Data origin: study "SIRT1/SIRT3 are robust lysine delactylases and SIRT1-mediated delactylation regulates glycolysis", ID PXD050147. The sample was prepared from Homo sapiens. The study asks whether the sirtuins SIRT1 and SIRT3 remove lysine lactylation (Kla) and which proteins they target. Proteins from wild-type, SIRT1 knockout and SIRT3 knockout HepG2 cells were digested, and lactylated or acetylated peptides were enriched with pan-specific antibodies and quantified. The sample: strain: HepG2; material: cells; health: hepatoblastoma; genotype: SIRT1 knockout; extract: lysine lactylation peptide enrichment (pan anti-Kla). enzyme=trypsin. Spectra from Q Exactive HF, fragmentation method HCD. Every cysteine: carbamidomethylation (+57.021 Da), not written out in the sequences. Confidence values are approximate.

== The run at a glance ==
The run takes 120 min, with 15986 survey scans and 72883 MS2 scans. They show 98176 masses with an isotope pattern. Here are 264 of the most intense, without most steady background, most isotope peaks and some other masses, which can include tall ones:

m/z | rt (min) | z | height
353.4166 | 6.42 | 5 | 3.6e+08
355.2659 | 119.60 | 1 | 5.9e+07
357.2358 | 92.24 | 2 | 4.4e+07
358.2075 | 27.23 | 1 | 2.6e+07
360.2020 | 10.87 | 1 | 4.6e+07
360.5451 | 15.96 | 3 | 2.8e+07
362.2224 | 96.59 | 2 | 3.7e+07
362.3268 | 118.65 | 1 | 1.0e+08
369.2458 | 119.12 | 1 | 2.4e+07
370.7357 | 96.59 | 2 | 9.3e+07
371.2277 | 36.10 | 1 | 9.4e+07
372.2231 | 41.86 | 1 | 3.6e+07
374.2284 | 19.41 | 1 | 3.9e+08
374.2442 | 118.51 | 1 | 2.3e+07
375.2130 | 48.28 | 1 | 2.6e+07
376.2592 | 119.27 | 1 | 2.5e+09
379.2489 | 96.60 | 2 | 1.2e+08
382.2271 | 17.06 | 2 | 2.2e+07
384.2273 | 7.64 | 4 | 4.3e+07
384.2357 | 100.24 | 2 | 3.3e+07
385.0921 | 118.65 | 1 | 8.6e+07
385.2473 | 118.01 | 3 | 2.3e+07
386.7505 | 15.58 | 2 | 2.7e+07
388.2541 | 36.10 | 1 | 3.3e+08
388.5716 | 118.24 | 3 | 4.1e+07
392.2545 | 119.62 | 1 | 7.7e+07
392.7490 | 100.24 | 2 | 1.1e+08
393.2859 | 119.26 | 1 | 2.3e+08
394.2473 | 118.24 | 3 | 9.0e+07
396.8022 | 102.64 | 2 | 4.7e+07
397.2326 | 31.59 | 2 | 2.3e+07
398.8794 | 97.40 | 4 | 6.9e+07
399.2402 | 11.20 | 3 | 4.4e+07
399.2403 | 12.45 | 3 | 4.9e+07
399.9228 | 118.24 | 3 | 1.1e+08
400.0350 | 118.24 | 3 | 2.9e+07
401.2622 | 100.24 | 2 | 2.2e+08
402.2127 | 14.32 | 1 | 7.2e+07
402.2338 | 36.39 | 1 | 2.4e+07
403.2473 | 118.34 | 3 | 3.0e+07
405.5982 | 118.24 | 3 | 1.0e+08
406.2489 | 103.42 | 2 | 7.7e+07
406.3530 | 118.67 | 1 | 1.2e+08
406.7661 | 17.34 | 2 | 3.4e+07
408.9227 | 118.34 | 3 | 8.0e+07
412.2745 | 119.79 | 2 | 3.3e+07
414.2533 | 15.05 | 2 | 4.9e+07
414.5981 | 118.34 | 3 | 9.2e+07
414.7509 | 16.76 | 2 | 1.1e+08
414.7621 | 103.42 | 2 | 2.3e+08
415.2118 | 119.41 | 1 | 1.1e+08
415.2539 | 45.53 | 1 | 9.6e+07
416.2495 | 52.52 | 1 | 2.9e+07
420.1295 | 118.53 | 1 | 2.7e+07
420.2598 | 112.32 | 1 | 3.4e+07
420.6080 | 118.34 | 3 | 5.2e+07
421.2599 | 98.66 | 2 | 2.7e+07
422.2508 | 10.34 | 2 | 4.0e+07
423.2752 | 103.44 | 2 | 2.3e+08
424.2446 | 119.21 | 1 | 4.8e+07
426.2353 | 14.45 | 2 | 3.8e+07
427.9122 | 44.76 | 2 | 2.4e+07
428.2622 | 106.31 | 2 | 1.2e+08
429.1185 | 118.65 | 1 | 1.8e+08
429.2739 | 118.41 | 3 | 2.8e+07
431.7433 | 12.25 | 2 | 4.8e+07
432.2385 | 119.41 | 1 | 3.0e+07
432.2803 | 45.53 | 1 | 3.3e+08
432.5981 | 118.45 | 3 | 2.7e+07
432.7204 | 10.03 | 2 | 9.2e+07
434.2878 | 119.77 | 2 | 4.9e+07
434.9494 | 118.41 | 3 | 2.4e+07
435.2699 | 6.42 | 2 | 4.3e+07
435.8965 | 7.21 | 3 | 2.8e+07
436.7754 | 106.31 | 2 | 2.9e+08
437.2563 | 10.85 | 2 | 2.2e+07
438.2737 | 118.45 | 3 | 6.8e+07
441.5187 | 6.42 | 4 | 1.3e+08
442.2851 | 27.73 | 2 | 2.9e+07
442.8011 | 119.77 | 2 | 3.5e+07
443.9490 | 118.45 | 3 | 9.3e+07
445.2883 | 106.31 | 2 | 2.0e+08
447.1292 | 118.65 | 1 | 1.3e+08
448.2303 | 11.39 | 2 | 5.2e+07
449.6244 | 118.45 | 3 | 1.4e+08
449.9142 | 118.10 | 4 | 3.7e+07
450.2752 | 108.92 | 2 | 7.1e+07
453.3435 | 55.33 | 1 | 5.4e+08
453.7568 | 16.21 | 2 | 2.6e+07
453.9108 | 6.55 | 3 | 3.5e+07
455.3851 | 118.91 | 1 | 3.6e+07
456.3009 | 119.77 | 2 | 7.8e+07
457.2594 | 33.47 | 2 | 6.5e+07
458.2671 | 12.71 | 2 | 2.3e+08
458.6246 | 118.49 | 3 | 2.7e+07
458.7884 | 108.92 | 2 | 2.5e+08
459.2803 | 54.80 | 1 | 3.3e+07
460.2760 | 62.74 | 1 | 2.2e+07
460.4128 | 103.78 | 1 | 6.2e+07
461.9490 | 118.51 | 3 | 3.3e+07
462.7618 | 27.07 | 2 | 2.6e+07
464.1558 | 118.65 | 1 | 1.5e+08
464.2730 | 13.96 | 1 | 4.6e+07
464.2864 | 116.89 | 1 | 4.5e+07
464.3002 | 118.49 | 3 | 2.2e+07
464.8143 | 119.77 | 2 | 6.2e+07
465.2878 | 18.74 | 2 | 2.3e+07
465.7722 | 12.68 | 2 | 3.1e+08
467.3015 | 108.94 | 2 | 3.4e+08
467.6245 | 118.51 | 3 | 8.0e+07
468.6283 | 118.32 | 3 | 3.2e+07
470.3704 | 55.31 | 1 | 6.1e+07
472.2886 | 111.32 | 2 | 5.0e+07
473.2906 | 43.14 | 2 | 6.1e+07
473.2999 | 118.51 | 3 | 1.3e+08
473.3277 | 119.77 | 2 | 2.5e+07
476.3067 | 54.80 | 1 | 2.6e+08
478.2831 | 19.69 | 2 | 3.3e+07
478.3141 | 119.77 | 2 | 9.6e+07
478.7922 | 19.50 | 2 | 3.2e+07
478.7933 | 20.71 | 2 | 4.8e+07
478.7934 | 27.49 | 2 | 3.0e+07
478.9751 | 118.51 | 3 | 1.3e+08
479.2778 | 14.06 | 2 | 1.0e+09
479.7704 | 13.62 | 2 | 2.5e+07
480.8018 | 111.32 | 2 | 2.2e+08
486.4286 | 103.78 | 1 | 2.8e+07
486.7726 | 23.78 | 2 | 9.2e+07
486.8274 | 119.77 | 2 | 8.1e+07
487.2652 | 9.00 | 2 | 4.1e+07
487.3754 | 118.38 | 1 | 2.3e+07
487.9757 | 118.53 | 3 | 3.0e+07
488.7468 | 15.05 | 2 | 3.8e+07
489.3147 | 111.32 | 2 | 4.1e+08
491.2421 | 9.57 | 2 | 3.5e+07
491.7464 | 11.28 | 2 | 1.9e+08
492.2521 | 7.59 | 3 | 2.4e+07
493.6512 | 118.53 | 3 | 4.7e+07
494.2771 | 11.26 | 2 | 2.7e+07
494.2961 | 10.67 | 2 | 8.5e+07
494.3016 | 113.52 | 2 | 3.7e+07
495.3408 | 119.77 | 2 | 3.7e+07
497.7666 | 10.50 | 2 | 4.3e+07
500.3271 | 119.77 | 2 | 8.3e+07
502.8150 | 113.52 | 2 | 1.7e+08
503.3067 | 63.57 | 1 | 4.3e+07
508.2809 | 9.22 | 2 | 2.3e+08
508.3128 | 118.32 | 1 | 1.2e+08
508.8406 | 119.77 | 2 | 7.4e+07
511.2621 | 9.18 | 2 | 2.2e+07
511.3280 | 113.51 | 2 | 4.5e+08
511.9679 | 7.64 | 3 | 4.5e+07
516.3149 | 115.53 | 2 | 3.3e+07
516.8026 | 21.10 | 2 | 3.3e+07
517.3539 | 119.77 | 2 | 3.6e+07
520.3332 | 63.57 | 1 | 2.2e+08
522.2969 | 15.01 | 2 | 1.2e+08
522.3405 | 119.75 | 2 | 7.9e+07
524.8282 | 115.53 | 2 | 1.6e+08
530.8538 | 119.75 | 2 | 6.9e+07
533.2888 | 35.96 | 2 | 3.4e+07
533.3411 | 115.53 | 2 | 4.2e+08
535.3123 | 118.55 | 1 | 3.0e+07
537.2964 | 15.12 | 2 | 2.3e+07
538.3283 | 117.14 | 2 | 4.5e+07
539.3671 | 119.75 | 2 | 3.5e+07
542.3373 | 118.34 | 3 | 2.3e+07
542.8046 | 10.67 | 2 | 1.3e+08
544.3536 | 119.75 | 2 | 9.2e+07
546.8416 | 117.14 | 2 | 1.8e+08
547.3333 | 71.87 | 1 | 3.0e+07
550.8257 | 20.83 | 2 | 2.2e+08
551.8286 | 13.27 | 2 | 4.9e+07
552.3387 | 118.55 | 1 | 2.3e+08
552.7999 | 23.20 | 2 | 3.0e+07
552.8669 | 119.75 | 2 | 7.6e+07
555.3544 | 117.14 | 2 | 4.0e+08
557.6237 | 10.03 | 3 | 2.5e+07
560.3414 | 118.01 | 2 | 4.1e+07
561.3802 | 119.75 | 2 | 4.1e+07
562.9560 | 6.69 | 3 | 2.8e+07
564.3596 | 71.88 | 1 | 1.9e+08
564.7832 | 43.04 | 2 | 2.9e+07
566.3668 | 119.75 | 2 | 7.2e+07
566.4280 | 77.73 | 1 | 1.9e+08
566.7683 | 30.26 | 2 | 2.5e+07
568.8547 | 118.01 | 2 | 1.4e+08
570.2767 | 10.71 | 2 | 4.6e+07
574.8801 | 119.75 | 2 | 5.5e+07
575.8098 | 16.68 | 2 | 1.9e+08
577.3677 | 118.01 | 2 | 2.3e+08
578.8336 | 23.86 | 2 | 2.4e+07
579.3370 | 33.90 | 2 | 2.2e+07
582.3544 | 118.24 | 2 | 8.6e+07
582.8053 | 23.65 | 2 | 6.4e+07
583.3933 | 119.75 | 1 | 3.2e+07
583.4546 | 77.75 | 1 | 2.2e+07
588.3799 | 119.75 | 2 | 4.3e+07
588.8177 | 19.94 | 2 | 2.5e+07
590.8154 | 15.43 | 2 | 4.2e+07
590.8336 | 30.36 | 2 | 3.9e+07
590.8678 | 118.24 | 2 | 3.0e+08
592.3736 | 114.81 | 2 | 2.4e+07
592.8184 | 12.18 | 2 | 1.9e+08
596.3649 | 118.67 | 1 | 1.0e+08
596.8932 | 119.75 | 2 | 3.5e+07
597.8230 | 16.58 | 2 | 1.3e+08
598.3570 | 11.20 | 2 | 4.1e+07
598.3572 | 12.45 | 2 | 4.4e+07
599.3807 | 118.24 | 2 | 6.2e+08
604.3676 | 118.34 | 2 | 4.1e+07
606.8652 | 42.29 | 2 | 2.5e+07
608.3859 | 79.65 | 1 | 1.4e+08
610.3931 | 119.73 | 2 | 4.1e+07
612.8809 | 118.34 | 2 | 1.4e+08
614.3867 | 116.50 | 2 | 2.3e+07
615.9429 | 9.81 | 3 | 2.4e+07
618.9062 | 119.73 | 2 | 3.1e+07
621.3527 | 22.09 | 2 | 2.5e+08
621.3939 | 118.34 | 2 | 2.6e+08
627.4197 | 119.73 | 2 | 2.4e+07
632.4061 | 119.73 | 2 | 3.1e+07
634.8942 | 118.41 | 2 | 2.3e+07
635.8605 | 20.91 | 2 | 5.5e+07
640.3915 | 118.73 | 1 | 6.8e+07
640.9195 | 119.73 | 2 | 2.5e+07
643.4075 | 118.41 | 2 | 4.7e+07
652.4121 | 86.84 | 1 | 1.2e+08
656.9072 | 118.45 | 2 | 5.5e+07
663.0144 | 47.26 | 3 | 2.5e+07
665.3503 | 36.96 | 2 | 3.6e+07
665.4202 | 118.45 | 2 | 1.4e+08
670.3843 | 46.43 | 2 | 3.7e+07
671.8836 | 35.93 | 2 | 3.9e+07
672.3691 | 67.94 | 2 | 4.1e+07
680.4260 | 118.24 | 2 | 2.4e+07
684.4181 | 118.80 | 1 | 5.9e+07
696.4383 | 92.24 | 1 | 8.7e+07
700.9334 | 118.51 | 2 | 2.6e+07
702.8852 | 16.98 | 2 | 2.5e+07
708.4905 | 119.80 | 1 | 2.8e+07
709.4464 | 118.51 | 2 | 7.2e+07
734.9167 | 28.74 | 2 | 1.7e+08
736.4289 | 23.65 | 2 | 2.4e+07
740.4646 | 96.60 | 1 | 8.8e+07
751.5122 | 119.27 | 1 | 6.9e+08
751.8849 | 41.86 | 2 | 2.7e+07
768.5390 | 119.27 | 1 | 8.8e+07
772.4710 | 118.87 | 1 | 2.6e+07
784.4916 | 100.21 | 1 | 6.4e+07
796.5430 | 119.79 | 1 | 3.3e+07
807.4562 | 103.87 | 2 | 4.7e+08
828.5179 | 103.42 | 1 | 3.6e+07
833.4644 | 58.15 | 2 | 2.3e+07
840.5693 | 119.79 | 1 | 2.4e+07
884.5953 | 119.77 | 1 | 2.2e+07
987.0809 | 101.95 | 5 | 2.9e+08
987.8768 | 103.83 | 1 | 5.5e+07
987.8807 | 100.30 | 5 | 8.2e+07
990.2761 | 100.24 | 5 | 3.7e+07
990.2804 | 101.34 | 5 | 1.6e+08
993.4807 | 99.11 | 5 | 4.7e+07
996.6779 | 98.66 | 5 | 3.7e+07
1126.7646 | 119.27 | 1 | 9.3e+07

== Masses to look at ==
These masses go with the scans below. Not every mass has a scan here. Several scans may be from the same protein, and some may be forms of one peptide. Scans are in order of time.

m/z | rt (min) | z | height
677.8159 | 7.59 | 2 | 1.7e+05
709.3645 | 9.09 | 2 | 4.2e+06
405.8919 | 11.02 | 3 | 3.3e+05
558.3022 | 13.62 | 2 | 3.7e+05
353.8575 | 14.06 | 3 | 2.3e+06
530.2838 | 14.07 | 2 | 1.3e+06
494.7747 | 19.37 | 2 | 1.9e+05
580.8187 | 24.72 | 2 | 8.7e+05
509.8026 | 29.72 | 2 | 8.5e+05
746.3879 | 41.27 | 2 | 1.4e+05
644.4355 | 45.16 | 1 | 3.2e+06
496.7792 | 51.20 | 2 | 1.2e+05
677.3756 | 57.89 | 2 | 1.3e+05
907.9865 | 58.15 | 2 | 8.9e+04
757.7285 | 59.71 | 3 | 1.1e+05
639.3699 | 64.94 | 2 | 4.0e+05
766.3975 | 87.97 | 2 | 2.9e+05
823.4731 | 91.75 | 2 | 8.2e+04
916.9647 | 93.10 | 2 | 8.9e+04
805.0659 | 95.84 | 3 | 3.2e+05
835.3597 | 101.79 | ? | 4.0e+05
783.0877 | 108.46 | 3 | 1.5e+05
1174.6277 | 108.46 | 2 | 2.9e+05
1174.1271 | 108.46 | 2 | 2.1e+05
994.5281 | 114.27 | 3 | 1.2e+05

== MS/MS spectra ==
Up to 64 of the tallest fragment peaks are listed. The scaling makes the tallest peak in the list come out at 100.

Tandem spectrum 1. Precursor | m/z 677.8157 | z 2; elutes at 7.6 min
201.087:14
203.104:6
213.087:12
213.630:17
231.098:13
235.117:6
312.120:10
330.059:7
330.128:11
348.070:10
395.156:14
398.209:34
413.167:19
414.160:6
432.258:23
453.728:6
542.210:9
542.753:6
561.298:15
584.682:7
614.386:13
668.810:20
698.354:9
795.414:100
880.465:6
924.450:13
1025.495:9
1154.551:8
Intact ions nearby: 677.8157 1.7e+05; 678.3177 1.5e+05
Suggested sequence: EAETEPHEGK[Lactyl]R (prob. 0.90)
Peak identities: 201.087: b2 | 203.104: int. ET-CO | 213.087: int. ET-H2O | 231.098: int. ET | 235.117: int. PH | 312.120: b3-H2O | 330.128: b3 | 398.209: y6++ | 413.167: b4-H2O | 432.258: y3 | 453.728: y7-H2O++ | 542.210: b5-H2O | 561.298: y4 | 668.810: precursor-H2O++ | 698.354: y5 | 795.414: y6 | 924.450: y7 | 1025.495: y8 | 1154.551: y9

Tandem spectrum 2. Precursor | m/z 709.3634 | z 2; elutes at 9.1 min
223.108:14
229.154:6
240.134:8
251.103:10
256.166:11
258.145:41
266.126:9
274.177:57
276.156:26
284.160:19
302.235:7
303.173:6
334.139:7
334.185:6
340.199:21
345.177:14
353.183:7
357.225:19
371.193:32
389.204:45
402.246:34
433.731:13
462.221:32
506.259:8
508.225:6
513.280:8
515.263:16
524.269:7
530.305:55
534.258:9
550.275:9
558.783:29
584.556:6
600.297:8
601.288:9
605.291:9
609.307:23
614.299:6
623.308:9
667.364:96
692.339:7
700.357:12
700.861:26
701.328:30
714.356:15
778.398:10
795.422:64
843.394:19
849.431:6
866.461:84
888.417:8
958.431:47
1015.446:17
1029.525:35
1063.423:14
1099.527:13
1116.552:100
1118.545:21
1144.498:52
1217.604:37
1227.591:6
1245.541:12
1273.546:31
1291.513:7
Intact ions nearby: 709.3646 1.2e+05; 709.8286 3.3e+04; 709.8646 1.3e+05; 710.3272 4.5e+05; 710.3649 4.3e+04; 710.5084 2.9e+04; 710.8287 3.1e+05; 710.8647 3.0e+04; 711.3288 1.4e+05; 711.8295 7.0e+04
Suggested sequence: K[Lactyl]TSYAQHQQVR (prob. 0.75); alternatively none of these (prob. 0.25)
Peak identities: 223.108: int. SY-CO | 251.103: int. SY | 266.126: int. QH | 274.177: a2 | 284.160: b2-H2O | 334.185: y5++ | 371.193: b3-H2O | 389.204: b3 | 402.246: y3 | 433.731: y7++ | 513.280: y4-NH3 | 515.263: y8++ | 530.305: y4 | 534.258: b4-H2O | 550.275: y9-NH3++ | 558.783: y9++ | 600.297: y10-H2O++ | 605.291: b5-H2O | 609.307: y10++ | 623.308: b5 | 667.364: y5 | 700.357: precursor-H2O++ | 778.398: y6-NH3 | 795.422: y6 | 849.431: y7-NH3 | 866.461: y7 | 888.417: b7 | 1029.525: y8 | 1099.527: y9-NH3 | 1116.552: y9 | 1217.604: y10

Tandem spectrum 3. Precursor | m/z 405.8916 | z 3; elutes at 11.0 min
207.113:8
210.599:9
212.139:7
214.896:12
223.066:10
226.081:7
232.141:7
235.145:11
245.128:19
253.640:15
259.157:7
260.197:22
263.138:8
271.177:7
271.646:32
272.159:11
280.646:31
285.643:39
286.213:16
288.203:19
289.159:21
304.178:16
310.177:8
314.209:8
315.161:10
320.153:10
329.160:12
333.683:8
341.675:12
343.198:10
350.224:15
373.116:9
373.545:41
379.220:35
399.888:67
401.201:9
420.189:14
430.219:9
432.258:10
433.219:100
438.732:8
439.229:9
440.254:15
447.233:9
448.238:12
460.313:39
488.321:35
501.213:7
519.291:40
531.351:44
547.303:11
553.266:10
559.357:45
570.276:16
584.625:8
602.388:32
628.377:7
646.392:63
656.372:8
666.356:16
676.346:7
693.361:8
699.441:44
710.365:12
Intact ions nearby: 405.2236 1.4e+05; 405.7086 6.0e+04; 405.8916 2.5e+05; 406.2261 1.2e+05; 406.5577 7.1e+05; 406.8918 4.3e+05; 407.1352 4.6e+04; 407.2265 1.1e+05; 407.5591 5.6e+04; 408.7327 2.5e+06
Suggested sequence: RFEHSAK[Lactyl]LR (prob. 0.90)
Peak identities: 271.177: y2-NH3 | 285.643: b4++ | 288.203: y2 | 304.178: b2 | 320.153: b5-H2O++ | 329.160: b5++ | 399.888: precursor-H2O+++ | 433.219: b3 | 448.238: y7-NH3++ | 488.321: y3 | 501.213: int. FEHS | 559.357: y4 | 570.276: b4 | 628.377: y5-H2O | 646.392: y5

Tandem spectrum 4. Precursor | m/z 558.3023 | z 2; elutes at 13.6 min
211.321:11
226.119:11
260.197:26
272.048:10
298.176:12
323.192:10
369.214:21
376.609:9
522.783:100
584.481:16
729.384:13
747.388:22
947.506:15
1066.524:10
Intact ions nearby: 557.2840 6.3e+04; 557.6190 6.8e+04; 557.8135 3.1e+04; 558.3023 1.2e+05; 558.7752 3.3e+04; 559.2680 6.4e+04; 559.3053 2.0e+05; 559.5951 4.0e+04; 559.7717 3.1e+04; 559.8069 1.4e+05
Suggested sequence: APK[Lactyl]QTEEIK (prob. 0.90)
Peak identities: 260.197: y2 | 298.176: int. PK[Lactyl] | 369.214: b3 | 522.783: y8++ | 729.384: y6-H2O | 747.388: y6 | 947.506: y7

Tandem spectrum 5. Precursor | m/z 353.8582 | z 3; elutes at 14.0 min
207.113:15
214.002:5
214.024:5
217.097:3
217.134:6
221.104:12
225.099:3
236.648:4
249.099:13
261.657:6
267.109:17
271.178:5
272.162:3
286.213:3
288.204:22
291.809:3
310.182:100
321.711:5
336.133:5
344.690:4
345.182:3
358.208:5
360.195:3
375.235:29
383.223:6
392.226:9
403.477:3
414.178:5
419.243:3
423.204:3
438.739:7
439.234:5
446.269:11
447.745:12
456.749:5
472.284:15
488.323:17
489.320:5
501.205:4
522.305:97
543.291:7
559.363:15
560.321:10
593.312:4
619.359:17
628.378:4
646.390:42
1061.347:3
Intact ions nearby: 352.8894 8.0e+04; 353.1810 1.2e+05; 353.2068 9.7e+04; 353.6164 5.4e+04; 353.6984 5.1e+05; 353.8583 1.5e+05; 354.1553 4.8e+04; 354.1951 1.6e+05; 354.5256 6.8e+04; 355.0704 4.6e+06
Relative to scan 3, the neutral mass is about 156.10 Da lighter. Recurring here: scan 3's y2, y3, y4 and y5. Moved by the same mass: that scan's b4 to 414.178 (b3 here).
Suggested sequence: FEHSAK[Lactyl]LR (prob. 0.90)
Peak identities: 271.178: y2-NH3 | 288.204: y2 | 383.223: y6-H2O++ | 392.226: y6++ | 414.178: b3 | 447.745: y7-H2O++ | 456.749: y7++ | 488.323: y3 | 501.205: b4 | 559.363: y4 | 628.378: y5-H2O | 646.390: y5

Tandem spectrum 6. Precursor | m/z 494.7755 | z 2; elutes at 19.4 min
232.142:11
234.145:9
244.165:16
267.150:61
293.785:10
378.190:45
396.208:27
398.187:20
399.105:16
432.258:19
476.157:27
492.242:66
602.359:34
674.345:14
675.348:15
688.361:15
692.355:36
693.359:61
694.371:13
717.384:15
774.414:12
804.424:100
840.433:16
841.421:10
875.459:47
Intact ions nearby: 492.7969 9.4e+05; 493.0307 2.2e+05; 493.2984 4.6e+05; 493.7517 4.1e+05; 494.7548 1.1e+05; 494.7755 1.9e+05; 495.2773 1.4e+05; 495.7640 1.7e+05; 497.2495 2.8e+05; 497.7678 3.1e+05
Suggested sequence: IASDGLK[Lactyl]GR (prob. 0.75); alternatively none of these (prob. 0.25)
Peak identities: 232.142: y2 | 244.165: a3 | 432.258: y3 | 602.359: y5 | 717.384: y6 | 804.424: y7 | 875.459: y8

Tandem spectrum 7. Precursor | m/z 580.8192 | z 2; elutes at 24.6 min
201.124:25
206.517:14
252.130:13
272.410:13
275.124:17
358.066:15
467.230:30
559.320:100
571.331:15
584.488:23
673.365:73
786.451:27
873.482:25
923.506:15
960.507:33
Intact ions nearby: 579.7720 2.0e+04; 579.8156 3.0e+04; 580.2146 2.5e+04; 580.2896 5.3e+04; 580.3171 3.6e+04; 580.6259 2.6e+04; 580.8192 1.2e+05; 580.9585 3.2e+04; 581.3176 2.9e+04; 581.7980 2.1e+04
Suggested sequence: LSSSLNPSK[Lactyl]R (prob. 0.90)
Peak identities: 201.124: b2 | 559.320: y4 | 673.365: y5 | 786.451: y6 | 873.482: y7 | 960.507: y8

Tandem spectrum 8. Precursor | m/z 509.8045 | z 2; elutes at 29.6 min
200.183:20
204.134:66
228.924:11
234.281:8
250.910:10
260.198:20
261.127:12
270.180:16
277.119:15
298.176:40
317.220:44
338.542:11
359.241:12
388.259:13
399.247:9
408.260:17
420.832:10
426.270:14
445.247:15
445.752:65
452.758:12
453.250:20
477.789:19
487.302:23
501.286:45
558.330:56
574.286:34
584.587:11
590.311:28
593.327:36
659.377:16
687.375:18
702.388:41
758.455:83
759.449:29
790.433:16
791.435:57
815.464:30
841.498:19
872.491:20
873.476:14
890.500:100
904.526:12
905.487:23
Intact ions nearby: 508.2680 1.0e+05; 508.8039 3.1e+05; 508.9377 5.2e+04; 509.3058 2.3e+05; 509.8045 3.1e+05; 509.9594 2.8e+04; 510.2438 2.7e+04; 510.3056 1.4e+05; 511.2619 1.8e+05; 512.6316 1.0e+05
Suggested sequence: no confident match

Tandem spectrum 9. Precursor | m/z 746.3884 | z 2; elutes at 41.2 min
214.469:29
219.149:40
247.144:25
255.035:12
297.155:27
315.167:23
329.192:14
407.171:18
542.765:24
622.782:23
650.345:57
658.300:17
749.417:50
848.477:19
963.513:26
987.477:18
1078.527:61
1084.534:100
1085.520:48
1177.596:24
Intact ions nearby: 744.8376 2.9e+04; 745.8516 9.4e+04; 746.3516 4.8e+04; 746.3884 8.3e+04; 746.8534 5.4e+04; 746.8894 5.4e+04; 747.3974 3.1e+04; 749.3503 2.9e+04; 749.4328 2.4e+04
Suggested sequence: VSQVDDVVSSK[Lactyl]TR (prob. 0.90)
Peak identities: 297.155: b3-H2O | 315.167: b3 | 650.345: y5 | 749.417: y6 | 848.477: y7 | 963.513: y8 | 1078.527: y9 | 1177.596: y10

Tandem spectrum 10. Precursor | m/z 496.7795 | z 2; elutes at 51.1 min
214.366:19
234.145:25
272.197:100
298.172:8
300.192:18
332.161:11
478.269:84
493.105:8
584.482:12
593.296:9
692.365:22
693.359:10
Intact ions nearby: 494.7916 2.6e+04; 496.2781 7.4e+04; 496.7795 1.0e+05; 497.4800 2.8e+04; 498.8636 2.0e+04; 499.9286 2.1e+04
Suggested sequence: K[Lactyl]VVDPFSK picked at isotope +1 (prob. 0.90)
Peak identities: 234.145: y2 | 272.197: a2 | 300.192: b2 | 332.161: int. PFS | 478.269: y4 | 593.296: y5 | 692.365: y6

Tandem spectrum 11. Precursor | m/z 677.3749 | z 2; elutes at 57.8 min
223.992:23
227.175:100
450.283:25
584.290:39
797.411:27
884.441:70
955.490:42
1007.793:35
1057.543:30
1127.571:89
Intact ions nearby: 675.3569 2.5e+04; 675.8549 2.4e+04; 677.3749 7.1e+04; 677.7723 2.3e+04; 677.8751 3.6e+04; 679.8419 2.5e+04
Suggested sequence: LLATASFTK[Lactyl]SSR (prob. 0.35); alternatively none of these (prob. 0.65)
Peak identities: 227.175: b2 | 797.411: y6 | 884.441: y7 | 955.490: y8 | 1127.571: y10

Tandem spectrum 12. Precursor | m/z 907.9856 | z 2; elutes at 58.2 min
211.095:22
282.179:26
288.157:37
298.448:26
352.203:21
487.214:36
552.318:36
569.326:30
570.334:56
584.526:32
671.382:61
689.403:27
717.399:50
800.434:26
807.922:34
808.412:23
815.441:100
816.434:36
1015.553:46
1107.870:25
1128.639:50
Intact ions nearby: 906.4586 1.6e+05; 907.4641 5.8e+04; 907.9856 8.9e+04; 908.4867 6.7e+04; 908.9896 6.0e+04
Suggested sequence: SLPSSSQLK[Lactyl]GSPQAISR (prob. 0.40); alternatively none of these (prob. 0.60)
Peak identities: 487.214: int. PSSSQ | 671.382: y6 | 807.922: y15++ | 815.441: y8 | 1015.553: y9 | 1128.639: y10

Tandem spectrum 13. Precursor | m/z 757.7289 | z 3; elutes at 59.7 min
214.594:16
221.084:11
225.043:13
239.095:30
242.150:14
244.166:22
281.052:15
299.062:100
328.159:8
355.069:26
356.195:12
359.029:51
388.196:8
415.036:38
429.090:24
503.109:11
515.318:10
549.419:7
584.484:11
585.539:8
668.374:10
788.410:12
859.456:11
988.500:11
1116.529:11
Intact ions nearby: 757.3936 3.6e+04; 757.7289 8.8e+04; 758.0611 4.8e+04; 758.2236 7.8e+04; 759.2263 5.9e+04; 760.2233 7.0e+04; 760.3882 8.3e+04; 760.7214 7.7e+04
Suggested sequence: IQNVNVK[Lactyl]SAQQEASADVATPK picked at isotope +1 (prob. 0.40); alternatively none of these (prob. 0.60)
Peak identities: 242.150: b2 | 244.166: y2 | 356.195: b3 | 515.318: y5 | 668.374: b6 | 788.410: y8 | 859.456: y9 | 988.500: y10

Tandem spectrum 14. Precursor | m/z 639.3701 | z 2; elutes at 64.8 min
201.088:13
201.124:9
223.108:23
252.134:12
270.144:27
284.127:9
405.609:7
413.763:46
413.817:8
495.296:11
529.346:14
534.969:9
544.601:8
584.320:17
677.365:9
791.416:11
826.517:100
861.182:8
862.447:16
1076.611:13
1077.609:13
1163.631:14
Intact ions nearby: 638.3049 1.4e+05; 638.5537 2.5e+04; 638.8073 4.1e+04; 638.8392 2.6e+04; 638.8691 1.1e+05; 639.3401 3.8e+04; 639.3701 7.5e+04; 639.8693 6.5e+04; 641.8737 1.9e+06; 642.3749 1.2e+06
Suggested sequence: LSSYPK[Lactyl]QILR picked at isotope +1 (prob. 0.90)
Peak identities: 201.124: b2 | 270.144: b3-H2O | 413.763: y6++ | 495.296: y7++ | 529.346: y4 | 826.517: y6 | 1076.611: y8 | 1077.609: y8 M+1 | 1163.631: y9

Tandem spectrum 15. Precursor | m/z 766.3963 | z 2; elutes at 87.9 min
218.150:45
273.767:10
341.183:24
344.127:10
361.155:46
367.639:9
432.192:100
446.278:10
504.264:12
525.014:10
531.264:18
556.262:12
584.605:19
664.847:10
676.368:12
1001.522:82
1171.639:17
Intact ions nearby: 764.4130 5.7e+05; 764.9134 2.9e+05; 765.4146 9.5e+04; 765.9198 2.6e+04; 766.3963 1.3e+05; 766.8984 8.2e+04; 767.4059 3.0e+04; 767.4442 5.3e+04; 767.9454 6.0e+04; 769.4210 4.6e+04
Suggested sequence: K[Lactyl]CAVPVETEWLK (prob. 0.40); alternatively none of these (prob. 0.60)
Peak identities: 344.127: b2-NH3 | 361.155: b2 | 432.192: b3 | 446.278: y3 | 531.264: b4 | 556.262: int. PVETE | 676.368: y5 | 1171.639: y10

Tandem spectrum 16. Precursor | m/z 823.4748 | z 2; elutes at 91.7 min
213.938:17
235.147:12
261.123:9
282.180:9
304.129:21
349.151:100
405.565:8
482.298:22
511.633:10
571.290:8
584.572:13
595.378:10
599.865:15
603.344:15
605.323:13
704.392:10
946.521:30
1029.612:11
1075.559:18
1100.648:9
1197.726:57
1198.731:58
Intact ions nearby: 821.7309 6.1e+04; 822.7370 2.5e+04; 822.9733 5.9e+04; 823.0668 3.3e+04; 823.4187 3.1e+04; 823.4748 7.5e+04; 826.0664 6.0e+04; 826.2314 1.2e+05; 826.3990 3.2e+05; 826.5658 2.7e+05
Suggested sequence: ANYVPALK[Lactyl]LNQTLK picked at isotope +1 (prob. 0.40); alternatively none of these (prob. 0.60)
Peak identities: 282.180: int. PAL | 349.151: b3 | 482.298: int. PALK[Lactyl] | 595.378: int. PALK[Lactyl]L | 603.344: y5 | 1029.612: y8 | 1100.648: y9 | 1197.726: y10 | 1198.731: y10 M+1

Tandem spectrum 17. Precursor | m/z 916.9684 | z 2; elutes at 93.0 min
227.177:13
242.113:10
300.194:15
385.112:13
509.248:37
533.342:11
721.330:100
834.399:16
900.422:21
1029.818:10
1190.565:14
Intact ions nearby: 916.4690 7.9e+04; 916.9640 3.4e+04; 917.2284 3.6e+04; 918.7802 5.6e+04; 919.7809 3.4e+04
Suggested sequence: K[Lactyl]SGPSLNELIPDGYNR picked at isotope +1 (prob. 0.40); alternatively none of these (prob. 0.60)
Peak identities: 227.177: int. LI | 242.113: int. SGP | 509.248: y4 | 721.330: y6 | 834.399: y7 | 1190.565: y10

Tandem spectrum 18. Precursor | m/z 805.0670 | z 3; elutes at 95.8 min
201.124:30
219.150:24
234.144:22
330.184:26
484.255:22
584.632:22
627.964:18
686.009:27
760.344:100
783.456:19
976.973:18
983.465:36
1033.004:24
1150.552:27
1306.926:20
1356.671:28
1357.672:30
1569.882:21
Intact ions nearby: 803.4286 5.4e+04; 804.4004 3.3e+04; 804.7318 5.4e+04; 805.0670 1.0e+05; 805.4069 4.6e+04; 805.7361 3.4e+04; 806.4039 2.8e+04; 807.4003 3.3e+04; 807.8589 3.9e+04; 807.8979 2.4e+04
Suggested sequence: ISFVEEDVHPK[Lactyl]WIPGAADDSK picked at isotope +1 (prob. 0.40); alternatively none of these (prob. 0.60)
Peak identities: 201.124: b2 | 234.144: y2 | 330.184: b3-H2O | 484.255: int. PK[Lactyl]W | 760.344: y8 | 983.465: y17++ | 1033.004: y18++ | 1356.671: y12 | 1357.672: y12 M+1

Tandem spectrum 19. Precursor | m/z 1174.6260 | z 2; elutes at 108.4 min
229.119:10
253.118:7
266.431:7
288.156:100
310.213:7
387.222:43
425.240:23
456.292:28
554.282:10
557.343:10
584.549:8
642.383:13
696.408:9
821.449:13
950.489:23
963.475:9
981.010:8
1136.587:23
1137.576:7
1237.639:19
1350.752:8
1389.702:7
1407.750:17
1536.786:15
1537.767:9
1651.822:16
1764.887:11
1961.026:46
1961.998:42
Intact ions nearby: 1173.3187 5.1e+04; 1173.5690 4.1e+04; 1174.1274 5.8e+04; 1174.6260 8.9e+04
Suggested sequence: SK[Lactyl]VPVLDEGLTSVETYTPAIR picked at isotope +1 (prob. 0.90)
Peak identities: 229.119: int. LD | 288.156: b2 | 310.213: int. PVL | 387.222: b3 | 425.240: int. PVLD | 456.292: y4 | 554.282: int. PVLDE | 557.343: y5 | 821.449: y7 | 950.489: y8 | 981.010: y18++ | 1136.587: y10 | 1237.639: y11 | 1350.752: y12 | 1407.750: y13 | 1536.786: y14 | 1651.822: y15 | 1764.887: y16 | 1961.026: y18

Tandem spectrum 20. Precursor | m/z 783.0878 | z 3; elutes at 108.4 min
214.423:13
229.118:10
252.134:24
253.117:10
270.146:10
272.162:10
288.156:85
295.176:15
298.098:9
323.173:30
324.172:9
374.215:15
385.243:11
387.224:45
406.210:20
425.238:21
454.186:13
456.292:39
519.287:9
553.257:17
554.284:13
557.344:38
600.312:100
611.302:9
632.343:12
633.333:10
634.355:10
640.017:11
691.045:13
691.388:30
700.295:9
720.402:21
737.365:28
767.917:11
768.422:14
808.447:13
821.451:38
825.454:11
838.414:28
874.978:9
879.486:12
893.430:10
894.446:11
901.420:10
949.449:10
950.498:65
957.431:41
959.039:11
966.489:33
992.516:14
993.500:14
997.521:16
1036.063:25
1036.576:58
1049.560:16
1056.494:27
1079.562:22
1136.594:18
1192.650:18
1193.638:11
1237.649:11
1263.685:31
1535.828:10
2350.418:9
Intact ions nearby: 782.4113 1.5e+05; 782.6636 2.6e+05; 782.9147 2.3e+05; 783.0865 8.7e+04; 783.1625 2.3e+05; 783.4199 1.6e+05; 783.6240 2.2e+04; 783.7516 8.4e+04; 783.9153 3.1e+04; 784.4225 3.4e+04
Suggested sequence: SK[Lactyl]VPVLDEGLTSVETYTPAIR (prob. 0.75); alternatively none of these (prob. 0.25)
Peak identities: 270.146: b2-H2O | 272.162: int. GLT | 288.156: b2 | 387.224: b3 | 425.238: int. PVLD | 456.292: y4 | 554.284: int. PVLDE | 557.344: y5 | 611.302: int. PVLDEG | 720.402: y6 | 821.451: y7 | 950.498: y8 | 997.521: b9 | 1049.560: y9 | 1136.594: y10 | 1193.638: b11-H2O | 1237.649: y11

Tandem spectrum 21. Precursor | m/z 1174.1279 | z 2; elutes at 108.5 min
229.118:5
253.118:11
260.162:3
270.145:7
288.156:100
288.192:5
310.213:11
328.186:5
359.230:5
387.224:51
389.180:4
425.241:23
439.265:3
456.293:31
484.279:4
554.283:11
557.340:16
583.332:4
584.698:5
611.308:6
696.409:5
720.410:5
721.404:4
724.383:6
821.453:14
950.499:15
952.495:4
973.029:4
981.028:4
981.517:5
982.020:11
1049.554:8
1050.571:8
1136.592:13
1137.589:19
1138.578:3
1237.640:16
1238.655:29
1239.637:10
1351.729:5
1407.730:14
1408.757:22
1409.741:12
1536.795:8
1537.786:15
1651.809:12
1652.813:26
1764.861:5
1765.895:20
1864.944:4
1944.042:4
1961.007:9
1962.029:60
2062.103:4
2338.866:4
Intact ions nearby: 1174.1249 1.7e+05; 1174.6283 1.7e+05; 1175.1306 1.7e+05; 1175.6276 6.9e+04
Suggested sequence: SK[Lactyl]VPVLDEGLTSVETYTPAIR (prob. 0.75); alternatively none of these (prob. 0.25)
Peak identities: 229.118: int. LD | 260.162: a2 | 270.145: b2-H2O | 288.156: b2 | 310.213: int. PVL | 328.186: int. VLD | 359.230: a3 | 387.224: b3 | 425.241: int. PVLD | 439.265: y4-NH3 | 456.293: y4 | 484.279: b4 | 554.283: int. PVLDE | 557.340: y5 | 611.308: int. PVLDEG | 720.410: y6 | 821.453: y7 | 950.499: y8 | 981.028: y18++ | 1049.554: y9 | 1136.592: y10 | 1237.640: y11 | 1407.730: y13 | 1536.795: y14 | 1537.786: y14 M+1 | 1651.809: y15 | 1961.007: y18

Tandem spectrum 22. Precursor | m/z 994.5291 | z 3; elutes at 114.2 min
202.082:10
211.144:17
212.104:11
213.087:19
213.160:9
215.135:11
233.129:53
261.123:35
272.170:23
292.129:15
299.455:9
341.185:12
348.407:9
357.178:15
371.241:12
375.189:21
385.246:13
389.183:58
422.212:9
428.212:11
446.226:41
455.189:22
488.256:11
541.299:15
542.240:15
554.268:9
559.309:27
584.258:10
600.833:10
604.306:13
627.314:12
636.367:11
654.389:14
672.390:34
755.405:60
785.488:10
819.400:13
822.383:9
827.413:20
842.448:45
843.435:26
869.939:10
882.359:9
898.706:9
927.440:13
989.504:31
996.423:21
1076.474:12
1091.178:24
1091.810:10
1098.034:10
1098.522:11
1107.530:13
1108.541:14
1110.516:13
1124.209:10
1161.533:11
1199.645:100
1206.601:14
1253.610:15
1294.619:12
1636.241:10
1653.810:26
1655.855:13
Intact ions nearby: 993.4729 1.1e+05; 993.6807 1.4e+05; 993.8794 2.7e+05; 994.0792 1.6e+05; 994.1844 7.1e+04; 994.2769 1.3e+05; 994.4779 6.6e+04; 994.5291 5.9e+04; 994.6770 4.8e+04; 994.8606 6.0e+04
Suggested sequence: SSK[Lactyl]AILLPDLSEPNNEPLFSPASEVPR picked at isotope +2 (prob. 0.40); alternatively none of these (prob. 0.60)
Peak identities: 211.144: int. LP | 212.104: int. PN | 213.087: int. PD | 272.170: y2 | 357.178: b3-H2O | 371.241: y3 | 375.189: b3 | 385.246: int. K[Lactyl]AI | 428.212: b4-H2O | 446.226: b4 | 455.189: int. EPNN | 541.299: b5-H2O | 559.309: b5 | 654.389: b6-H2O | 672.390: b6 | 755.405: y7 | 785.488: b7 | 827.413: y15++ | 842.448: y8 | 989.504: y9 | 1098.034: y20++ | 1199.645: y11 | 1653.810: y15

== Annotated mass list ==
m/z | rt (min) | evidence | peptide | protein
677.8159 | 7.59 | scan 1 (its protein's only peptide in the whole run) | EAETEPHEGK[Lactyl]R | BUD31 (rests on one peptide)
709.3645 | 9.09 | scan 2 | K[Lactyl]TSYAQHQQVR (uncertain) | RPS3A, if the peptide is right
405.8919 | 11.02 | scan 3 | RFEHSAK[Lactyl]LR | USP22
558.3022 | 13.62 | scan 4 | APK[Lactyl]QTEEIK | ATR
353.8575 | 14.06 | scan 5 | FEHSAK[Lactyl]LR | USP22
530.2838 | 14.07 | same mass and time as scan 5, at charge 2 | FEHSAK[Lactyl]LR | USP22
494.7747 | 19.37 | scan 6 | IASDGLK[Lactyl]GR (uncertain) | RPS3A, if the peptide is right
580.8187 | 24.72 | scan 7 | LSSSLNPSK[Lactyl]R | ATR
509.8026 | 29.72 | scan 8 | unlabelled | -
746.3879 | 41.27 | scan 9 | VSQVDDVVSSK[Lactyl]TR | AHCTF1
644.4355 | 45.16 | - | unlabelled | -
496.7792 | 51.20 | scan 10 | K[Lactyl]VVDPFSK picked at isotope +1 | RPS3A
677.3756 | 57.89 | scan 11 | LLATASFTK[Lactyl]SSR (only a guess) | AHCTF1, if the peptide is right
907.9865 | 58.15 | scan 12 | SLPSSSQLK[Lactyl]GSPQAISR (only a guess) | AHCTF1, if the peptide is right
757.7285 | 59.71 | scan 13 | IQNVNVK[Lactyl]SAQQEASADVATPK picked at isotope +1 (only a guess) | AHCTF1, if the peptide is right
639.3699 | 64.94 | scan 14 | LSSYPK[Lactyl]QILR picked at isotope +1 | AHCTF1
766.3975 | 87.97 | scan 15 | K[Lactyl]CAVPVETEWLK (only a guess) | AHCTF1, if the peptide is right
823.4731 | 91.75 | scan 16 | ANYVPALK[Lactyl]LNQTLK picked at isotope +1 (only a guess) | AHCTF1, if the peptide is right
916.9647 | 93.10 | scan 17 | K[Lactyl]SGPSLNELIPDGYNR picked at isotope +1 (only a guess) | AHCTF1, if the peptide is right
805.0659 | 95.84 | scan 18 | ISFVEEDVHPK[Lactyl]WIPGAADDSK picked at isotope +1 (only a guess) | AHCTF1, if the peptide is right
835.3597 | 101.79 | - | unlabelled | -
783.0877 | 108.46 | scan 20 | SK[Lactyl]VPVLDEGLTSVETYTPAIR (uncertain) | AHCTF1, if the peptide is right
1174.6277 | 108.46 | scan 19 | SK[Lactyl]VPVLDEGLTSVETYTPAIR picked at isotope +1 | AHCTF1
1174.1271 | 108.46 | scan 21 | SK[Lactyl]VPVLDEGLTSVETYTPAIR (uncertain) | AHCTF1, if the peptide is right
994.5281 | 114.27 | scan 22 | SSK[Lactyl]AILLPDLSEPNNEPLFSPASEVPR picked at isotope +2 (only a guess) | AHCTF1, if the peptide is right

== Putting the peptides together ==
- Scans 3 and 5: 2 peptides of Ubiquitin carboxyl-terminal hydrolase 22 (USP22, Q9UPT9). These scans cover residues 411-419 of its 525 residues.
- Scans 4 and 7: 2 peptides of Serine/threonine-protein kinase ATR (ATR, Q13535). These scans cover residues 434-452 of its 2644 residues.
- Scans 9, 14 and 19: 3 peptides of Protein ELYS (AHCTF1, Q8WYP5). These scans cover residues 1426-1446, 1728-1740 and 2253-2262 of its 2266 residues. Scans 11, 12, 13, 15, 16, 17, 18, 20, 21 and 22 may belong here too.